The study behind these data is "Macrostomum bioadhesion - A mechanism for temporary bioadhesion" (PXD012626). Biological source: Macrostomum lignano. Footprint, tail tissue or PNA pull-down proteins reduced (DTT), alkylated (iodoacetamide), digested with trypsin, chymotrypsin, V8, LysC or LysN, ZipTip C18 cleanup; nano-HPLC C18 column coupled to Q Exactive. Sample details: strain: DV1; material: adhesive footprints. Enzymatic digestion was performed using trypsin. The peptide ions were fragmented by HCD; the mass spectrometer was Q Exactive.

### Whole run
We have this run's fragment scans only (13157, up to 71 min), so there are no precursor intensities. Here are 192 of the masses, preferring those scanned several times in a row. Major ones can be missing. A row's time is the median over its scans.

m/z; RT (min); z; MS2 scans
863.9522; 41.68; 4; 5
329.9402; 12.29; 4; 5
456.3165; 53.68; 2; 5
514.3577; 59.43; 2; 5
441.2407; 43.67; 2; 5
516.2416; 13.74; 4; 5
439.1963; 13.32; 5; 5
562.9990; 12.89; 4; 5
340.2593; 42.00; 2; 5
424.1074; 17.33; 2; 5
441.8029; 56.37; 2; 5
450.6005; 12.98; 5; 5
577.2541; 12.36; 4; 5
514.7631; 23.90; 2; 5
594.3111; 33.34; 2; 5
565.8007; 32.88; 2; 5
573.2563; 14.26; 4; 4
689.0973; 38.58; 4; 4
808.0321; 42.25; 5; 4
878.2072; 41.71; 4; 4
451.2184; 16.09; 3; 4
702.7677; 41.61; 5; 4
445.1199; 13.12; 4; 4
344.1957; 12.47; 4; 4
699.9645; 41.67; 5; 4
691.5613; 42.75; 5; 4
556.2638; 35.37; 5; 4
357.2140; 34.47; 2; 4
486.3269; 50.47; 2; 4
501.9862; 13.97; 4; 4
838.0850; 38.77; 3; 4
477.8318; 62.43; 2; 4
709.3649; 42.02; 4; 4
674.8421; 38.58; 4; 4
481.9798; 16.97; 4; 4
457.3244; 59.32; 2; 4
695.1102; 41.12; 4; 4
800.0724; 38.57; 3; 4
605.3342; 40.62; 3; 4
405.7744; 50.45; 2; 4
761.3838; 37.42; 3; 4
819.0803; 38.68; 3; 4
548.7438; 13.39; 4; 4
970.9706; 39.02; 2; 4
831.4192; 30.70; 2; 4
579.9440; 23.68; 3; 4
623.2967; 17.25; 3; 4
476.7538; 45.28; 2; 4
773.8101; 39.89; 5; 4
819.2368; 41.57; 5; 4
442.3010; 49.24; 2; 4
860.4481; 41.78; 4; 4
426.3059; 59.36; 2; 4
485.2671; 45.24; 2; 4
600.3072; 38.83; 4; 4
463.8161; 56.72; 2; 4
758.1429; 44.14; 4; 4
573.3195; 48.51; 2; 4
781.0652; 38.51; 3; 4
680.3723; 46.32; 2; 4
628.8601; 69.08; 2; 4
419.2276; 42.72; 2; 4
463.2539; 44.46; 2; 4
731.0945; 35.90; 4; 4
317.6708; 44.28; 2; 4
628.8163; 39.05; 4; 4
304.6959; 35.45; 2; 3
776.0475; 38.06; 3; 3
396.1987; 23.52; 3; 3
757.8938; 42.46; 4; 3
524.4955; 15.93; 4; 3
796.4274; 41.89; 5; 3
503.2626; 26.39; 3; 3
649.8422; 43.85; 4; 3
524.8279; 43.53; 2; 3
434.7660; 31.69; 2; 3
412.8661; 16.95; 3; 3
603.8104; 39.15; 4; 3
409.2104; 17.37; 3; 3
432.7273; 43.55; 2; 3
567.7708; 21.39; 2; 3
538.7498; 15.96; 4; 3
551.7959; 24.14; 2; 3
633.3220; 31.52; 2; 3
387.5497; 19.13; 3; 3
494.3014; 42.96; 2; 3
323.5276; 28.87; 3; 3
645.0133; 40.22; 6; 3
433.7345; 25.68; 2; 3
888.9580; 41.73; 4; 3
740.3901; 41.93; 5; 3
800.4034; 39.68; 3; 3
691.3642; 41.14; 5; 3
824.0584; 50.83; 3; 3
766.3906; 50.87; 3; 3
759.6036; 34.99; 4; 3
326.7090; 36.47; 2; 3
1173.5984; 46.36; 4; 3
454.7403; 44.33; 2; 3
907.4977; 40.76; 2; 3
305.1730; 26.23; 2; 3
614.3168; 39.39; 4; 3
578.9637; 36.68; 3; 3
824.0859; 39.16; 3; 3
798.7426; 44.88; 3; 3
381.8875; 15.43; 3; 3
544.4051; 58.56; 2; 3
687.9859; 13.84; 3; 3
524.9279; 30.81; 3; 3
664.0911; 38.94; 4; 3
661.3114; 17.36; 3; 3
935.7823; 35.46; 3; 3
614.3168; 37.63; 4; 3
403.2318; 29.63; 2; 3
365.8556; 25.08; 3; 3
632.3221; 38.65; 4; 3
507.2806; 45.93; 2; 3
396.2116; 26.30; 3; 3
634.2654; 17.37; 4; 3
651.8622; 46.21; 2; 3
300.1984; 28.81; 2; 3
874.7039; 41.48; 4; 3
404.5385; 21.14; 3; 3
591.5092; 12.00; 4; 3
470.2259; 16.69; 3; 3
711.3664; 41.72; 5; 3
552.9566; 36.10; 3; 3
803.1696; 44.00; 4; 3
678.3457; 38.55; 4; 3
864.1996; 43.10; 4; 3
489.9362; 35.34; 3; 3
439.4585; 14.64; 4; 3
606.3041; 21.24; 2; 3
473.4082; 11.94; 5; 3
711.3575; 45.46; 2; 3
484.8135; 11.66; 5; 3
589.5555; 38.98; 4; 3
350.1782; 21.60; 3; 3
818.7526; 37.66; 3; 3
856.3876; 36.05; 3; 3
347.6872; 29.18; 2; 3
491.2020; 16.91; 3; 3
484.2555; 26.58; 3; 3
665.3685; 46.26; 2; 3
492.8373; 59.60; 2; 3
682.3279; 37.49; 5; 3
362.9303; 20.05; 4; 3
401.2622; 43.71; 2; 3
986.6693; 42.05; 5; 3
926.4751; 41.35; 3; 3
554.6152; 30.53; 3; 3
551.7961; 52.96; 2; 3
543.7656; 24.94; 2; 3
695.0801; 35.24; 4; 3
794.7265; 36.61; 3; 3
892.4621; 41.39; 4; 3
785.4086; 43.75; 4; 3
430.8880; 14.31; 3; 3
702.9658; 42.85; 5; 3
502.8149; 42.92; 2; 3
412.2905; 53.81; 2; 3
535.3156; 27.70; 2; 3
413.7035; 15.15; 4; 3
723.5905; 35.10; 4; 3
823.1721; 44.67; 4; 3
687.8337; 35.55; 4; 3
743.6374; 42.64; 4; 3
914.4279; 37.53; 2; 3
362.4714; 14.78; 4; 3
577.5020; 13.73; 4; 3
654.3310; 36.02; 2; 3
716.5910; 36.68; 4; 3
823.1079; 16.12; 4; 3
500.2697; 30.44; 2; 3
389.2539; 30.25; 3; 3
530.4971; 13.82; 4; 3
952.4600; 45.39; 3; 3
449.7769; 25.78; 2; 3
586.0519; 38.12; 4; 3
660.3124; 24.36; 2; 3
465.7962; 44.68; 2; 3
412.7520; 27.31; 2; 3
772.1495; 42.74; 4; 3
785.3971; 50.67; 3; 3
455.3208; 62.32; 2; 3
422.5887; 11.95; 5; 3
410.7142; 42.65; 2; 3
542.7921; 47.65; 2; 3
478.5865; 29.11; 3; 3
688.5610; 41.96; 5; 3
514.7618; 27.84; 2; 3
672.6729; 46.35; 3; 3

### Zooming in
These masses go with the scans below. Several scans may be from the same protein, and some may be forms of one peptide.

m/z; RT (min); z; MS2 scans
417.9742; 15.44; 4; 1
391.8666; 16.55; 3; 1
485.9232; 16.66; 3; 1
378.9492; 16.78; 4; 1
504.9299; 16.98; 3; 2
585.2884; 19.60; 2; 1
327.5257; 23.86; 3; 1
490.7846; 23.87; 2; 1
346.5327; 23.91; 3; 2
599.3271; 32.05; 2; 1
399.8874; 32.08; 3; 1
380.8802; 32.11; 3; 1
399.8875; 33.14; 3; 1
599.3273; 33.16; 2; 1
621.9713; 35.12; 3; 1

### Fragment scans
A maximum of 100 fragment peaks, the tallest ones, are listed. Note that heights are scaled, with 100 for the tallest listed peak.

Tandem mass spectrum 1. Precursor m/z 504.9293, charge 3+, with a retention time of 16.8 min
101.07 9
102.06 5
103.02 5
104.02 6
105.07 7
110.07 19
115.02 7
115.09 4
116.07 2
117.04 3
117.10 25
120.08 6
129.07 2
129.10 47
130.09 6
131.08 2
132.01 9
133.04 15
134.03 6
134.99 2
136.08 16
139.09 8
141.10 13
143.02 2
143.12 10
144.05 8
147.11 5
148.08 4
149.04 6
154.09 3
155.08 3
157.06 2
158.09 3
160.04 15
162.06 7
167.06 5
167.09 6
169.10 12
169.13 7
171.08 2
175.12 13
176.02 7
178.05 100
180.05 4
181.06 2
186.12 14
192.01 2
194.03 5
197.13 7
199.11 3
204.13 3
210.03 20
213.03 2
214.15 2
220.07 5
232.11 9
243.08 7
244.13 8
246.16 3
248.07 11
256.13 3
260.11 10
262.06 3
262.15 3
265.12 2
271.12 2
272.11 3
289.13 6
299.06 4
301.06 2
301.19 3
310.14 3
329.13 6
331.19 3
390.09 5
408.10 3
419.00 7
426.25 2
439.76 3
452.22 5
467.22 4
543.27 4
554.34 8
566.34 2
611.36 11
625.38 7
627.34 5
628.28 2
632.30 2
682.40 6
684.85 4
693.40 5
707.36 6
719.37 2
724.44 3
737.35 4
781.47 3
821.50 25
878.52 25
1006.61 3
Suggested sequence: no peptide assigned

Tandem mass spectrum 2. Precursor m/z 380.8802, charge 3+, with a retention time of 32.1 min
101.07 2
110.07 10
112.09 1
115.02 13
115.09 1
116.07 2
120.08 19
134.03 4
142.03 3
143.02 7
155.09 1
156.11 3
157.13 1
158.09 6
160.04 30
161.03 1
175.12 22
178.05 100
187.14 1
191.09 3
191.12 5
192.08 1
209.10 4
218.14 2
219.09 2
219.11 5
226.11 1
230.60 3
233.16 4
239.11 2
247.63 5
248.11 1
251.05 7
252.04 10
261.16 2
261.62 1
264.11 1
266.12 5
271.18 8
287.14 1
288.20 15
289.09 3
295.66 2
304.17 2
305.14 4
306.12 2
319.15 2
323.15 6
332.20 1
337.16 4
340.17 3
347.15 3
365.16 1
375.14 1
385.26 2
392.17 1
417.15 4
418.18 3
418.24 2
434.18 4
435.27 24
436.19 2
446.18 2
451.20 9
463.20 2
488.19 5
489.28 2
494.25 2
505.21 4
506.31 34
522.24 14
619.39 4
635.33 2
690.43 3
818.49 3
Suggested sequence: NAHQALAFLR
Chance of being right: 0.99
Peak identities:
y4	506.31
y3	435.27
y1	175.12
Imm-F	120.08
y2	288.20
b5	522.24
Imm-H	110.07
b4	451.20
y2-NH3	271.18
b3	323.15
a2	158.09
internal AF-CO	191.12
internal AF	219.11
internal HQ	266.12
b5-NH3	505.21
internal FL-CO	233.16
internal AH	209.10
internal AHQ	337.16
y5	619.39
b3-H2O	305.14
b4-NH3	434.18
y7	818.49
y6	690.43
y3-NH3	418.24
y3++	218.14
b6	635.33
Imm-Q	101.07
b3-NH3	306.12
internal FL	261.16
y4-NH3	489.28
a5	494.25
b4++	226.11
b5++	261.62
Imm-R-NH3	112.09
internal LAF	332.20

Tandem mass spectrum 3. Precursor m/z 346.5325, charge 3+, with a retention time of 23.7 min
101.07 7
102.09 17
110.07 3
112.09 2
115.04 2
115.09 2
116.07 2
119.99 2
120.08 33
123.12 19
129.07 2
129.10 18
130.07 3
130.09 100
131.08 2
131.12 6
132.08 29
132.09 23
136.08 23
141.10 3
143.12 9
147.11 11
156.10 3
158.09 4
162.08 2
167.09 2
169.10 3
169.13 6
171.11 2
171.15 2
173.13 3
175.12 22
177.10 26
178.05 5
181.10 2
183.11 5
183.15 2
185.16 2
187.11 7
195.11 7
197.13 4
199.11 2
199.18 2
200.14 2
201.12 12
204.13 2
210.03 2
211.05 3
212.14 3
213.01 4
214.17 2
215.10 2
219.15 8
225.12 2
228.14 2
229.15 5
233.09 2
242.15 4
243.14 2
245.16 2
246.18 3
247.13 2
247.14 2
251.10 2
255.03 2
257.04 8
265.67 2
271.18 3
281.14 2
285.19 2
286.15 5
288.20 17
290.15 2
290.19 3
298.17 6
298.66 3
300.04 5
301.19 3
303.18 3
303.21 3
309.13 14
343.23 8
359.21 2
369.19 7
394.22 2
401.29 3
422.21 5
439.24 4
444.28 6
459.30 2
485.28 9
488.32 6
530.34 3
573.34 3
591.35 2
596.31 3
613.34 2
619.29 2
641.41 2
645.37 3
Suggested sequence: NH(cam)IQSIIR
Chance of being right: 0.25
Next best: (cam)-NHIQSIIR (prob. 0.10)
The peaks do not settle the modification site.
Peak identities (top candidate):
y1	175.12
y2	288.20
b2	309.13
Imm-Q	101.07
y4	488.32
b3	422.21
y1-NH3	158.09
Imm-H	110.07
y2-NH3	271.18
y3	401.29
a2	281.14
Imm-R-NH3	112.09
a3	394.22
b5-H2O	619.29

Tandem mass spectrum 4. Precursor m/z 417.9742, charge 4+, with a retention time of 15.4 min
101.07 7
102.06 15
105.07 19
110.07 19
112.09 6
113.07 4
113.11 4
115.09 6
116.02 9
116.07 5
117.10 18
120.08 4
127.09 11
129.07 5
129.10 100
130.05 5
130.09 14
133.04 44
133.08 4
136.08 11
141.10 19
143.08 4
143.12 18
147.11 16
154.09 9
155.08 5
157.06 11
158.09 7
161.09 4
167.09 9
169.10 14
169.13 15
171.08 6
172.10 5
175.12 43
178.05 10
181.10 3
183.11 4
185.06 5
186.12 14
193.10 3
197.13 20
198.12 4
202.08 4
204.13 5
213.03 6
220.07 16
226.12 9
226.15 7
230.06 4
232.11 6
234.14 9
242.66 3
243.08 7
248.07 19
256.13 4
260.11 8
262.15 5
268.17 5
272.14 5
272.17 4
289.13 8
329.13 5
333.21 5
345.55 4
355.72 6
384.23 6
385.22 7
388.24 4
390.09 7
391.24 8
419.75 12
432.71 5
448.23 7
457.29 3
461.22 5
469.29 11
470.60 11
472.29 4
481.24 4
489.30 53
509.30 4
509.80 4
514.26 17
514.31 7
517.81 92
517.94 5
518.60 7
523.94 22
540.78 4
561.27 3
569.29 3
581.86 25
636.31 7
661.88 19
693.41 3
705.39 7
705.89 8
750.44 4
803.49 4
Suggested sequence: VC(cam)SC(cam)KPVAPRPGK(cam)R
Chance of being right: 0.65
Peak identities:
y9++	517.81
Imm-C(cam)	133.04
y1	175.12
y10++	581.86
y13+++	523.94
y11++	661.88
y7++	419.75
y8++	469.29
y12+++	470.60
b2	260.11
y12++ iso1	705.89
y4	514.31
y1-NH3	158.09
y12++	705.39
y6++	384.23
a2	232.11
Imm-R-NH3	112.09
internal PVA	268.17
b3-H2O	329.13
y6-NH3	750.44
y9-NH3++ iso1	509.80
y9+++	345.55
y10+++	388.24
y9-NH3++	509.30

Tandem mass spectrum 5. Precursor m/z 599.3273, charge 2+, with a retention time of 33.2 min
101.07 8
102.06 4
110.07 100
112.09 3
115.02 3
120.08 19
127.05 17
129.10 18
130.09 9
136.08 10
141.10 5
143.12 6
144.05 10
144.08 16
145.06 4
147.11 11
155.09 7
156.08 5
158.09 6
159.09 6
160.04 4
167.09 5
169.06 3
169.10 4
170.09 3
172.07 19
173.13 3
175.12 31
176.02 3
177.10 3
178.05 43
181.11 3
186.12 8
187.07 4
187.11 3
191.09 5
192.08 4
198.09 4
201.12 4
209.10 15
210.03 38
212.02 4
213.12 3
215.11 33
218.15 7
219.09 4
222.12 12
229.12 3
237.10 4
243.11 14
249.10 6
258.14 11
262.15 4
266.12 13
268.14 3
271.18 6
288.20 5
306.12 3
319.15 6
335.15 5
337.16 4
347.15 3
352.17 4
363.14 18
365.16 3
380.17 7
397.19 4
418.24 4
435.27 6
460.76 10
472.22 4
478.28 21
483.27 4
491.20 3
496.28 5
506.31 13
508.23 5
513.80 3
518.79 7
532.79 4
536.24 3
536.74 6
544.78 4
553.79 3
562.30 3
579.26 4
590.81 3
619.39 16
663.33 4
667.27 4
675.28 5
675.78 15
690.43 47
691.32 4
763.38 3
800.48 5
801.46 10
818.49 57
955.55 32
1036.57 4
Against scan 2, this peptide measures about 57.02 Da heavier. Shared peaks include that scan's y1, y2, y3, y4, y5, y6 and y7. Shifted by that mass: that scan's b3 to 380.17, b4 to 508.23, b5 to 579.26.
Suggested sequence: (cam)-NAHQALAFLR
Chance of being right: 0.90
Peak identities:
Imm-H	110.07
y7	818.49
y6	690.43
a2	215.11
y8	955.55
y1	175.12
y8++	478.28
Imm-F	120.08
b1	172.07
b3-NH3	363.14
a1	144.08
y5	619.39
internal AH	209.10
b2	243.11
internal HQ	266.12
y4	506.31
y7-NH3	801.46
Imm-Q	101.07
b3	380.17
y1-NH3	158.09
y2-NH3	271.18
y3	435.27
b4	508.23
y2	288.20
b5	579.26
internal AHQ	337.16
a3	352.17
y3-NH3	418.24
Imm-R-NH3	112.09
b7	763.38
internal AH-CO	181.11
y9++	513.80
parent-NH3++	590.81
b4-NH3	491.20

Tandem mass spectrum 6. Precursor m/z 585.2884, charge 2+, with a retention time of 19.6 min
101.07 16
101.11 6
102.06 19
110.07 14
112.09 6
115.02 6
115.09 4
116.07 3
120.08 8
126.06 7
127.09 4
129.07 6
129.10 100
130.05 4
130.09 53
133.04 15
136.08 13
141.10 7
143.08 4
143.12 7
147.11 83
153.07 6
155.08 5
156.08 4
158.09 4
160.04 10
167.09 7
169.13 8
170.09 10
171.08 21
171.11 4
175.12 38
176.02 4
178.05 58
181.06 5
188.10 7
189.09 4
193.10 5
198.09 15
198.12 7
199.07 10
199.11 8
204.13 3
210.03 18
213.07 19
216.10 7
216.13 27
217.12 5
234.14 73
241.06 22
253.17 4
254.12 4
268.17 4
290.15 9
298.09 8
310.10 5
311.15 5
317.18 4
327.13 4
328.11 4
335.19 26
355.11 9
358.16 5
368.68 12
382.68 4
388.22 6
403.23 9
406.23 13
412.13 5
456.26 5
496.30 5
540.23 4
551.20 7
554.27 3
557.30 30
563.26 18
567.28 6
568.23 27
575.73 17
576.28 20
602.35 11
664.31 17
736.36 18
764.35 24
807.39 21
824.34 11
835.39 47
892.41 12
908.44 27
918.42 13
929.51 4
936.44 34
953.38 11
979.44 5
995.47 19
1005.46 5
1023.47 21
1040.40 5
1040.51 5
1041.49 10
Suggested sequence: C(pyrocam)PGGGRPVATSK
Chance of being right: 0.75
Peak identities:
y1-H2O	129.10
y1	147.11
y2	234.14
y1-NH3	130.09
b9	835.39
b10	936.44
a10	908.44
y2-H2O	216.13
b6	568.23
y3	335.19
b8	764.35
b2	241.06
a9	807.39
b11	1023.47
internal TS-H2O	171.08
parent-H2O++	576.28
a11	995.47
a2	213.07
a8	736.36
b10-H2O	918.42
y4	406.23
y6	602.35
b4	355.11
b3	298.09
b6-NH3	551.20
internal VA-CO	143.12
y4-H2O	388.22
Imm-R-NH3	112.09
Imm-K	101.11
y2-NH3	217.12
b5	412.13
internal PG	155.08
y10-H2O++	456.26
b11-H2O	1005.46
a6	540.23
internal PG-CO	127.09
internal TS	189.09
y10	929.51
b8++	382.68
internal VA	171.11
y3-H2O	317.18
internal PVA	268.17

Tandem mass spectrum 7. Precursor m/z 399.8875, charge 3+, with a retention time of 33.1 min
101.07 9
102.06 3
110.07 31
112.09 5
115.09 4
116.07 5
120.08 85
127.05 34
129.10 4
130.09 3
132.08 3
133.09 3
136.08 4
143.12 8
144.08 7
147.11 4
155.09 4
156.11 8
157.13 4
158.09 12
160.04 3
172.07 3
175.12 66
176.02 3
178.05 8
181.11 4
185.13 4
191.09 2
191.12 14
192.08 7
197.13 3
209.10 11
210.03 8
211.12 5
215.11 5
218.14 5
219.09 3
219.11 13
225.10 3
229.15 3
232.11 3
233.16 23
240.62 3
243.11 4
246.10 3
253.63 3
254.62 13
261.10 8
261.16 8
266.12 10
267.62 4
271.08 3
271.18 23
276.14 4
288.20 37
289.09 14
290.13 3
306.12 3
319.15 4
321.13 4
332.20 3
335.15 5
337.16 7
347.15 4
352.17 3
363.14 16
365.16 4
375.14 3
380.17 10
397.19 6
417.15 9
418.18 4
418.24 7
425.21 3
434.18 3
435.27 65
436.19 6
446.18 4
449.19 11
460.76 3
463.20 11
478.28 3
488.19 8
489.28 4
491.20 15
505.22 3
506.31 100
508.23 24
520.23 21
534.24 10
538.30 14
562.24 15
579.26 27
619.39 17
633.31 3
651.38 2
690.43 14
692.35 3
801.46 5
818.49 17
Same neutral mass as scan 5, at another charge and at about the same time. Recurring here: scan 5's y1, y2, y3, y4, y5, y6, y7 and y8++.
Suggested sequence: (cam)-NAHQALAFLR
Chance of being right: 0.90
Peak identities:
y4	506.31
Imm-F	120.08
y1	175.12
y3	435.27
y2	288.20
Imm-H	110.07
b5	579.26
b4	508.23
y2-NH3	271.18
internal FL-CO	233.16
y5	619.39
y7	818.49
b3-NH3	363.14
b4-NH3	491.20
b5-NH3	562.24
internal AF-CO	191.12
y6	690.43
internal AF	219.11
b4++	254.62
y1-NH3	158.09
internal AH	209.10
internal HQ	266.12
b3	380.17
Imm-Q	101.07
internal FL	261.16
a1	144.08
internal AHQ	337.16
y3-NH3	418.24
a2	215.11
y7-NH3	801.46
Imm-R-NH3	112.09
y3++	218.14
internal AL-CO	157.13
b2	243.11
internal AH-CO	181.11
y4-NH3	489.28
internal AL	185.13
y8++	478.28
internal LAF	332.20
b1	172.07
b4-NH3++	246.10
b6	692.35
a3	352.17
b2-H2O	225.10
b5++	290.13

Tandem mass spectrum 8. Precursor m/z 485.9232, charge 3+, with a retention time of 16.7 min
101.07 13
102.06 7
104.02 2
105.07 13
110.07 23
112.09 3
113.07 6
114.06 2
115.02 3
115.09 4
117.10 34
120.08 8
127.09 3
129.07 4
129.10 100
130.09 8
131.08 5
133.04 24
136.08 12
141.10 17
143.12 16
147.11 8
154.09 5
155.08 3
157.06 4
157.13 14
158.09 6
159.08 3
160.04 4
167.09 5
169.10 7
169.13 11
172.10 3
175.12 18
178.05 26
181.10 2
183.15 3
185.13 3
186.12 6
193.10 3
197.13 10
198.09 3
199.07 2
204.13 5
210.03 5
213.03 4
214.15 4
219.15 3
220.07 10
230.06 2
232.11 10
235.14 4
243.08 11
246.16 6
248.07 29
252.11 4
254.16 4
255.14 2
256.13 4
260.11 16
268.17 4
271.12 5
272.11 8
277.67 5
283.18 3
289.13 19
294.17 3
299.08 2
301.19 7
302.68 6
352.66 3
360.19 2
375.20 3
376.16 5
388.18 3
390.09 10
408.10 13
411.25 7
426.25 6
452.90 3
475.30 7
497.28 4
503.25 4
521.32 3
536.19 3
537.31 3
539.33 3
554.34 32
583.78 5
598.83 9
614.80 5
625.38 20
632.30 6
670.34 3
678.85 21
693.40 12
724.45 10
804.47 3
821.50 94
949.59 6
Suggested sequence: VC(cam)SC(cam)KPVAPRPGK
Chance of being right: 0.99
Peak identities:
y1-H2O	129.10
y8	821.50
y5	554.34
Imm-C(cam)	133.04
y12++	678.85
y6	625.38
b2	260.11
internal C(cam)SC(cam)	408.10
y7	724.45
a2	232.11
internal C(cam)SC(cam)-H2O	390.09
y11++	598.83
y1-NH3	130.09
y1	147.11
y3	301.19
y9++	475.30
y8++	411.25
y2-H2O	186.12
y9	949.59
y5++	277.67
internal SC(cam)K	376.16
y2	204.13
internal PVA	268.17
y12-NH3++	670.34
internal PVAPR	521.32
y8-NH3	804.47
y12+++	452.90
Imm-R-NH3	112.09
y5-NH3	537.31
y3-H2O	283.18
internal C(cam)SC(cam)K	536.19

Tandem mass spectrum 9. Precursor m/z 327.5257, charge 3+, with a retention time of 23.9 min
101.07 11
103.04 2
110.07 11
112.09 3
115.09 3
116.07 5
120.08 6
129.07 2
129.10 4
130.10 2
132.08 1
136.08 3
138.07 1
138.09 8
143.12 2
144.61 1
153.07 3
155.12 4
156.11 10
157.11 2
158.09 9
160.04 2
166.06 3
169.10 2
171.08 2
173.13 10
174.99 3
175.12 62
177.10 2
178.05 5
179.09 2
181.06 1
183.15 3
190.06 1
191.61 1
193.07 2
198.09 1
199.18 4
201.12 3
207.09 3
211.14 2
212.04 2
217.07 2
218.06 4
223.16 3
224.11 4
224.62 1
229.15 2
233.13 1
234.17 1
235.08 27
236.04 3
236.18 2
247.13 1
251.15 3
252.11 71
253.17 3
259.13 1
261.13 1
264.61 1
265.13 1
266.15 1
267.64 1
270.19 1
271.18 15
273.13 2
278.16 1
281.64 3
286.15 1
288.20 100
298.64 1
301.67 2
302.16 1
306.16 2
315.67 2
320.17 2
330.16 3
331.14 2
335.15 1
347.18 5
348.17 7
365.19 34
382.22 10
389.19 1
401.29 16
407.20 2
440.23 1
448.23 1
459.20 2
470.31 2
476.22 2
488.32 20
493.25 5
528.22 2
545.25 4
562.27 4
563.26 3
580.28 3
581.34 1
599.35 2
Suggested sequence: NHIQSIIR
Chance of being right: 0.99
Peak identities:
y2	288.20
b2	252.11
y1	175.12
b3	365.19
b2-NH3	235.08
y4	488.32
y3	401.29
y2-NH3	271.18
Imm-Q	101.07
Imm-H	110.07
internal SI-CO	173.13
y1-NH3	158.09
b3-NH3	348.17
b4	493.25
a2	224.11
b5-H2O	562.27
internal SI	201.12
internal HI	251.15
Imm-R-NH3	112.09
b5-H2O++	281.64
b5-NH3	563.26
b5	580.28
internal HI-CO	223.16
b4-NH3	476.22
y5-NH3	599.35
y1-H2O	157.11
y4-H2O	470.31
y2-H2O	270.19
y2++	144.61
b4++	247.13

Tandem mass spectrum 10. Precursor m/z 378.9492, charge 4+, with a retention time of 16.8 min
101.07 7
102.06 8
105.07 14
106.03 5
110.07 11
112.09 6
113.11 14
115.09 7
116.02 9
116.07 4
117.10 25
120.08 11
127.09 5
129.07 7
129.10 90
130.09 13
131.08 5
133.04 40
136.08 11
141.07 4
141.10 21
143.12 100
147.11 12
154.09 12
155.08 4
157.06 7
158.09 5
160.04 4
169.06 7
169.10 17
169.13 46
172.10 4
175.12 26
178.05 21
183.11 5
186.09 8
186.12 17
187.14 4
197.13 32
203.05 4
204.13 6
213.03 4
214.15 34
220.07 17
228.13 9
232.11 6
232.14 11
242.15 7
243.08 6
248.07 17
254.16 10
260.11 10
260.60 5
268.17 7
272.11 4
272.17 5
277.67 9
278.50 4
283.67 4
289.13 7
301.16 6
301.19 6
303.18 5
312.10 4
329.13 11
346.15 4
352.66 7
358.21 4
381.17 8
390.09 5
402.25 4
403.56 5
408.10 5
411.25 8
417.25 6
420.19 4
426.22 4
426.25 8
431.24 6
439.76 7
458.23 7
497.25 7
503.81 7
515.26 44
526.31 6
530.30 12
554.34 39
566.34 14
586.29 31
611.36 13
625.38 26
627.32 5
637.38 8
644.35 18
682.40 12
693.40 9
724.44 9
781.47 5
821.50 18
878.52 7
Suggested sequence: VC(cam)SC(cam)K(cam)PVAPRPGK
Chance of being right: 0.35
Peak identities:
y1-H2O	129.10
Imm-C(cam)	133.04
y5	554.34
y6	625.38
y8	821.50
y2-H2O	186.12
y1-NH3	130.09
y1	147.11
b3-H2O	329.13
b2	260.11
y7	724.44
y5++	277.67
y8++	411.25
y9++	503.81
y3	301.19
y2	204.13
Imm-R-NH3	112.09
a2	232.11

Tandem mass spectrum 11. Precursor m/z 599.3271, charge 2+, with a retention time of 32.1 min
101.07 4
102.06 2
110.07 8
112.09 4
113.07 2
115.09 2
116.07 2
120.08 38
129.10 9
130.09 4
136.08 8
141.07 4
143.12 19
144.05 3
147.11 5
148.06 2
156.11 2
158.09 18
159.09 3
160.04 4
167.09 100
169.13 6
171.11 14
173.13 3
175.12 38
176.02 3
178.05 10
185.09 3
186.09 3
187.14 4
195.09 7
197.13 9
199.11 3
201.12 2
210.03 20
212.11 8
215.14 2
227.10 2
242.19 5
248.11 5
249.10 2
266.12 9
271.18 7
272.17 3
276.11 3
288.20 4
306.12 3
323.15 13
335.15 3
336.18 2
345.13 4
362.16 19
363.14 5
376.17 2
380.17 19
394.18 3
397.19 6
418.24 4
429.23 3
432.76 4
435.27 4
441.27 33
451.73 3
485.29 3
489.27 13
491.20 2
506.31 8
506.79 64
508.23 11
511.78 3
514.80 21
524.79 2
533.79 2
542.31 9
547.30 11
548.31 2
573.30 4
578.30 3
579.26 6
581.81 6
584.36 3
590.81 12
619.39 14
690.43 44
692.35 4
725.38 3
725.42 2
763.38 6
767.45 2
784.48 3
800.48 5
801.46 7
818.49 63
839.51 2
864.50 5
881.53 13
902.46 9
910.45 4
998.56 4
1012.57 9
Same precursor as scan 5. A modification may sit on another residue here, which would move the fragments between the two sites. Recurring here: that scan's b7, y1, y2, y3, y4, y5, y6 and y7.
Suggested sequence: NAH(cam)QALAFLR
Chance of being right: 0.90
Peak identities:
y8++	506.79
y7	818.49
y6	690.43
y1	175.12
Imm-F	120.08
b3-H2O	362.16
b3	380.17
a2	158.09
y5	619.39
internal H(cam)Q	323.15
parent-NH3++	590.81
b4	508.23
y8	1012.57
y9++	542.31
internal AH(cam)	266.12
y4	506.31
Imm-H	110.07
y7-NH3	801.46
y2-NH3	271.18
b5	579.26
b7	763.38
b3-NH3	363.14
b6	692.35
b8	910.45
y3	435.27
y3-NH3	418.24
y2	288.20
Imm-R-NH3	112.09
Imm-Q	101.07
internal AH(cam)Q	394.18
b2	186.09
b4-NH3	491.20
y9-NH3++	533.79

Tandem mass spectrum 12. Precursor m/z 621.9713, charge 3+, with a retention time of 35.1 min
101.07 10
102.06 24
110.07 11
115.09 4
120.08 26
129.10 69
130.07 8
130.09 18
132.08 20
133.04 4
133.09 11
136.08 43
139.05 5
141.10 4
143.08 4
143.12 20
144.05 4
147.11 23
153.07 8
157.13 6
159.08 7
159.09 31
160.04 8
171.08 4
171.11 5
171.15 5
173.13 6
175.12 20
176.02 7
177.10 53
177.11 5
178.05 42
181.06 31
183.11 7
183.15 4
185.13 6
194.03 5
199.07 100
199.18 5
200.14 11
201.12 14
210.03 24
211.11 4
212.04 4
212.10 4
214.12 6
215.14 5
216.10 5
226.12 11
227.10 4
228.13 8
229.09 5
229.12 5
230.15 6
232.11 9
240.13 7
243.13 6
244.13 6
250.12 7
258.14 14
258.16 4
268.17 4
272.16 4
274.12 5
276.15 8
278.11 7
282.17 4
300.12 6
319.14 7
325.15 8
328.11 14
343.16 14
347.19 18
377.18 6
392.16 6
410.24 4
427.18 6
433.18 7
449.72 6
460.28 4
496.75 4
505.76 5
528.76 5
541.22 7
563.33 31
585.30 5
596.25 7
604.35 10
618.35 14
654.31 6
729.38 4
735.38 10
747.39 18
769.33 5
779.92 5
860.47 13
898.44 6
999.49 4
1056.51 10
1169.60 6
Suggested sequence: (cam)-FNNYVLGTYGDPYKR
Chance of being right: 0.70
Peak identities:
a1	177.10
Imm-Y	136.08
y4	563.33
Imm-F	120.08
y1	175.12
y6	735.38
y9	1056.51
b2	319.14
b4	596.25
b3	433.18
internal NNY	392.16
internal NYV	377.18
y10	1169.60
y7++	449.72
y7	898.44
y10++	585.30
y9++	528.76
internal LGT	272.16
y8	999.49
y4++	282.17

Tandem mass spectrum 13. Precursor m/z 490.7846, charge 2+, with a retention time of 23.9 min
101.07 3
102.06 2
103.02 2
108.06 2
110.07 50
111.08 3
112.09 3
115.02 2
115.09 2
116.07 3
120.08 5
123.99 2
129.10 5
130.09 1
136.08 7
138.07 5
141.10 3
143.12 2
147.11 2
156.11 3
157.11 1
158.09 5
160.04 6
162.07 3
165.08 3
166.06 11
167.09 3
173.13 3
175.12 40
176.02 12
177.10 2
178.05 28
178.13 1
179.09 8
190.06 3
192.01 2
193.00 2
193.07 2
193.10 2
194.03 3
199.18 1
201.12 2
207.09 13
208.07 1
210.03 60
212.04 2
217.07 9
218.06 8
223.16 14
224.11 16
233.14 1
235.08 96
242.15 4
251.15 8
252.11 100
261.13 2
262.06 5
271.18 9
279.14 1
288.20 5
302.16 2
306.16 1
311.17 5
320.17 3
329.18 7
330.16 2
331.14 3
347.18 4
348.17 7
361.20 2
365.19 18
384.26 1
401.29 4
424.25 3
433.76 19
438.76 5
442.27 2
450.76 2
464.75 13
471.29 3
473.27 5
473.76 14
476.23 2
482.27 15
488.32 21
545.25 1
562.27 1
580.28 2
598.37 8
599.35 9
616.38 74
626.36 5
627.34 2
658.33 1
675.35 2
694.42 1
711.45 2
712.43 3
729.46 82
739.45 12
Same neutral mass as scan 9, at another charge and at about the same time. Shared peaks include that scan's b2, b3, b5, y1, y2, y3 and y4.
Suggested sequence: NHIQSIIR
Chance of being right: 0.99
Peak identities:
b2	252.11
b2-NH3	235.08
y6	729.46
y5	616.38
Imm-H	110.07
y1	175.12
y4	488.32
y7++	433.76
b3	365.19
a2	224.11
parent-NH3++	482.27
internal HI-CO	223.16
y2-NH3	271.18
y5-NH3	599.35
y5-H2O	598.37
internal HI	251.15
b3-NH3	348.17
internal IQS	329.18
y1-NH3	158.09
y2	288.20
internal IQS-H2O	311.17
internal IQ	242.15
y3	401.29
Imm-Q	101.07
y6-NH3	712.43
Imm-R-NH3	112.09
y4-NH3	471.29
internal SI-CO	173.13
internal SI	201.12
internal IQSI	442.27
y6-H2O	711.45
b4-NH3	476.23
b6-H2O	675.35
b5	580.28
y1-H2O	157.11
b5-H2O	562.27
y3-NH3	384.26

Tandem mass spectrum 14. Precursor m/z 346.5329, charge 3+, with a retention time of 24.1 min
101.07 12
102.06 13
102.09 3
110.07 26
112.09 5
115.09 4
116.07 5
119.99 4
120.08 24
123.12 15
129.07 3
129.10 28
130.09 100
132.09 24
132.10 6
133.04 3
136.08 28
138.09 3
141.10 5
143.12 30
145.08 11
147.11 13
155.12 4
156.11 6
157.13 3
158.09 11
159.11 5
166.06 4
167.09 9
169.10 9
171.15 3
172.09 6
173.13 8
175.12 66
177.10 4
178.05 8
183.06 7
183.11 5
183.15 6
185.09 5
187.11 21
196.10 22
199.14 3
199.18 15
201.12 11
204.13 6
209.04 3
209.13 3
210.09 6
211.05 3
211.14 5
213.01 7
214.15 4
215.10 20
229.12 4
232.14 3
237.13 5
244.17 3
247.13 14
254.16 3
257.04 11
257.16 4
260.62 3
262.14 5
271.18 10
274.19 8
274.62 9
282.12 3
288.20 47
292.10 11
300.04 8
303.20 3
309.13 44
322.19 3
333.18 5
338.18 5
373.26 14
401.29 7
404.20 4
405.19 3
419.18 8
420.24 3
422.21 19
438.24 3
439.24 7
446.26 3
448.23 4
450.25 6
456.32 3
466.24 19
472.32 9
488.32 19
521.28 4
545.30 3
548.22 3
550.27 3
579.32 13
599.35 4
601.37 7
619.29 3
Relative to scan 9, the neutral mass is about 57.02 Da heavier. Recurring here: scan 9's y1, y2, y3 and y4. Moved by the same mass: scan 9's b2 to 309.13, b3 to 422.21, b4 to 550.27.
Suggested sequence: NH(cam)IQSIIR
Chance of being right: 0.50
Next best: (cam)-NHIQSIIR (prob. 0.25)
The peaks do not settle the modification site.
Peak identities (top candidate):
y1	175.12
y2	288.20
b2	309.13
Imm-H	110.07
b3	422.21
y4	488.32
Imm-Q	101.07
b2-NH3	292.10
y1-NH3	158.09
y2-NH3	271.18
y3	401.29
Imm-R-NH3	112.09
y5-NH3	599.35
b3-H2O	404.20
b5-H2O	619.29
b3-NH3	405.19
b4	550.27

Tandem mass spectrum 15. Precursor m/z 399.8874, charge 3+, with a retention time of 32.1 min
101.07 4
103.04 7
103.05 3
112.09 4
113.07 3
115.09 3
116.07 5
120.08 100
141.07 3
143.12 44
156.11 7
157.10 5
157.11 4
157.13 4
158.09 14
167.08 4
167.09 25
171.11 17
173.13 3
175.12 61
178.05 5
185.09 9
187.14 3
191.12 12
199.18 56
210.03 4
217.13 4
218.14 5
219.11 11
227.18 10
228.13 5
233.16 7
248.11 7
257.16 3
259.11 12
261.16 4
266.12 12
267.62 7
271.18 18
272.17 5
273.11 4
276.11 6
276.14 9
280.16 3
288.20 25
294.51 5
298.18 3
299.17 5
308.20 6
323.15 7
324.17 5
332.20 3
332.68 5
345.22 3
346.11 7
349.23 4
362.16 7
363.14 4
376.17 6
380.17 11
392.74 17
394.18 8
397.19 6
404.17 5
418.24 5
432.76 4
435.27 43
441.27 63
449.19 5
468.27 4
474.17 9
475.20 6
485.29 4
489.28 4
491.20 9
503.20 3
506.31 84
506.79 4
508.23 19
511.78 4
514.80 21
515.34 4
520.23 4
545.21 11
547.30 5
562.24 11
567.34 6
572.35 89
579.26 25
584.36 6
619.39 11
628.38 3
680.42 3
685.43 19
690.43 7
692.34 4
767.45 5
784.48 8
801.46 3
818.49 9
Same precursor as scan 7. A modification may sit on another residue here, which would move the fragments between the two sites. Recurring here: that scan's y1, y2, y3, y3++, y4, y5, y6 and y7.
Suggested sequence: NAH(cam)QALAFLR
Chance of being right: 0.80
Next best: (cam)-NAHQALAFLR (prob. 0.05)
The peaks do not settle the modification site.
Peak identities (top candidate):
Imm-F	120.08
y4	506.31
y1	175.12
y3	435.27
b5	579.26
y2	288.20
b4	508.23
y2-NH3	271.18
a2	158.09
b3	380.17
b5-NH3	562.24
y5	619.39
y7	818.49
b4-NH3	491.20
internal AH(cam)Q	394.18
y6	690.43
b3-H2O	362.16
y3-NH3	418.24
y3++	218.14
Imm-R-NH3	112.09
y8++	506.79
Imm-Q	101.07
y4-NH3	489.28
y1-H2O	157.11
b6	692.34
b3-NH3	363.14
internal LAF	332.20
y7-NH3	801.46

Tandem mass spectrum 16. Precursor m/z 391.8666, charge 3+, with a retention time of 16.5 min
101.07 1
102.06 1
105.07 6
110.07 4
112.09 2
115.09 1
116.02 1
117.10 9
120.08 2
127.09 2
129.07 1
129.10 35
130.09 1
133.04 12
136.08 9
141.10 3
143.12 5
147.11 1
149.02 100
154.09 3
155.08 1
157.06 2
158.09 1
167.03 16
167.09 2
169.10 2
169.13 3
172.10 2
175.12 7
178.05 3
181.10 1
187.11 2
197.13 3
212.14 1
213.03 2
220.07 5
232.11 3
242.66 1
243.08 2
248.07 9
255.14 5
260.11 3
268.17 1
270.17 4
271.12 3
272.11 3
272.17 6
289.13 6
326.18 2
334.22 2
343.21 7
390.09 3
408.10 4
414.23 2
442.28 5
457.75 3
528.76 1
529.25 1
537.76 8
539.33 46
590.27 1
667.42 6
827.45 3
Relative to scan 8, the neutral mass is about 282.17 Da lighter. The peaks in common include scan 8's b2. Shifted by that mass, divided by the ion's charge: that scan's y5 to 272.17 (y2 here), y6 to 343.21 (y3 here), y7 to 442.28 (y4 here), y8 to 539.33 (y5 here), y8++ to 270.17 (y5++ here).
Suggested sequence: VC(cam)SC(cam)KPVAPR
Chance of being right: 0.99
Peak identities:
y5	539.33
Imm-C(cam)	133.04
y9++	537.76
y1	175.12
y3	343.21
y2	272.17
y6	667.42
y2-NH3	255.14
y4	442.28
y5++	270.17
internal C(cam)SC(cam)	408.10
y8++	457.75
internal C(cam)SC(cam)-H2O	390.09
b2	260.11
y7	827.45
a2	232.11
y6++	334.22
y3-NH3	326.18
y7++	414.23
Imm-R-NH3	112.09
y1-NH3	158.09
internal PVA	268.17
y9-NH3++	529.25
y9-H2O++	528.76

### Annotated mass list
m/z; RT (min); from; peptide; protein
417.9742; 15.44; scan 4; VC(cam)SC(cam)KPVAPRPGK(cam)R (uncertain); VWFA domain-containing protein (A0A267GD50), if the peptide is right
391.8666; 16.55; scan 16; VC(cam)SC(cam)KPVAPR; VWFA domain-containing protein (A0A267GD50)
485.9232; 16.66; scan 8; VC(cam)SC(cam)KPVAPRPGK; VWFA domain-containing protein (A0A267GD50)
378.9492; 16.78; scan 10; VC(cam)SC(cam)K(cam)PVAPRPGK (only a guess); VWFA domain-containing protein (A0A267GD50), if the peptide is right
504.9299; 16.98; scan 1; no label; -
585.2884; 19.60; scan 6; C(pyrocam)PGGGRPVATSK (uncertain); VWFA domain-containing protein (A0A267GD50), if the peptide is right
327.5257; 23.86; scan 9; NHIQSIIR; VWFA domain-containing protein (A0A267GD50)
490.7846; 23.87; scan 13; NHIQSIIR; VWFA domain-containing protein (A0A267GD50)
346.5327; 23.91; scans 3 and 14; NH(cam)IQSIIR (uncertain); VWFA domain-containing protein (A0A267GD50), if the peptide is right
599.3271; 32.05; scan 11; NAH(cam)QALAFLR; VWFA domain-containing protein (A0A267GD50)
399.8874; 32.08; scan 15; NAH(cam)QALAFLR (site uncertain); VWFA domain-containing protein (A0A267GD50)
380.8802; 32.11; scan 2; NAHQALAFLR; VWFA domain-containing protein (A0A267GD50)
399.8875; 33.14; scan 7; (cam)-NAHQALAFLR; VWFA domain-containing protein (A0A267GD50)
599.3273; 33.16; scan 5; (cam)-NAHQALAFLR; VWFA domain-containing protein (A0A267GD50)
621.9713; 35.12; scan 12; (cam)-FNNYVLGTYGDPYKR (uncertain); a variant or close relative of VWFA domain-containing protein (A0A267GD50), if the peptide is right

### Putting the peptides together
- Scans 2, 5, 7, 8, 9, 11, 13, 15 and 16: 4 peptides of VWFA domain-containing protein (BOX15_Mlig028212g1, A0A267GD50). These scans cover residues 39-51, 74-81 and 107-116 of its 1691 residues. Scans 3, 4, 6, 10, 12 and 14 may belong here too.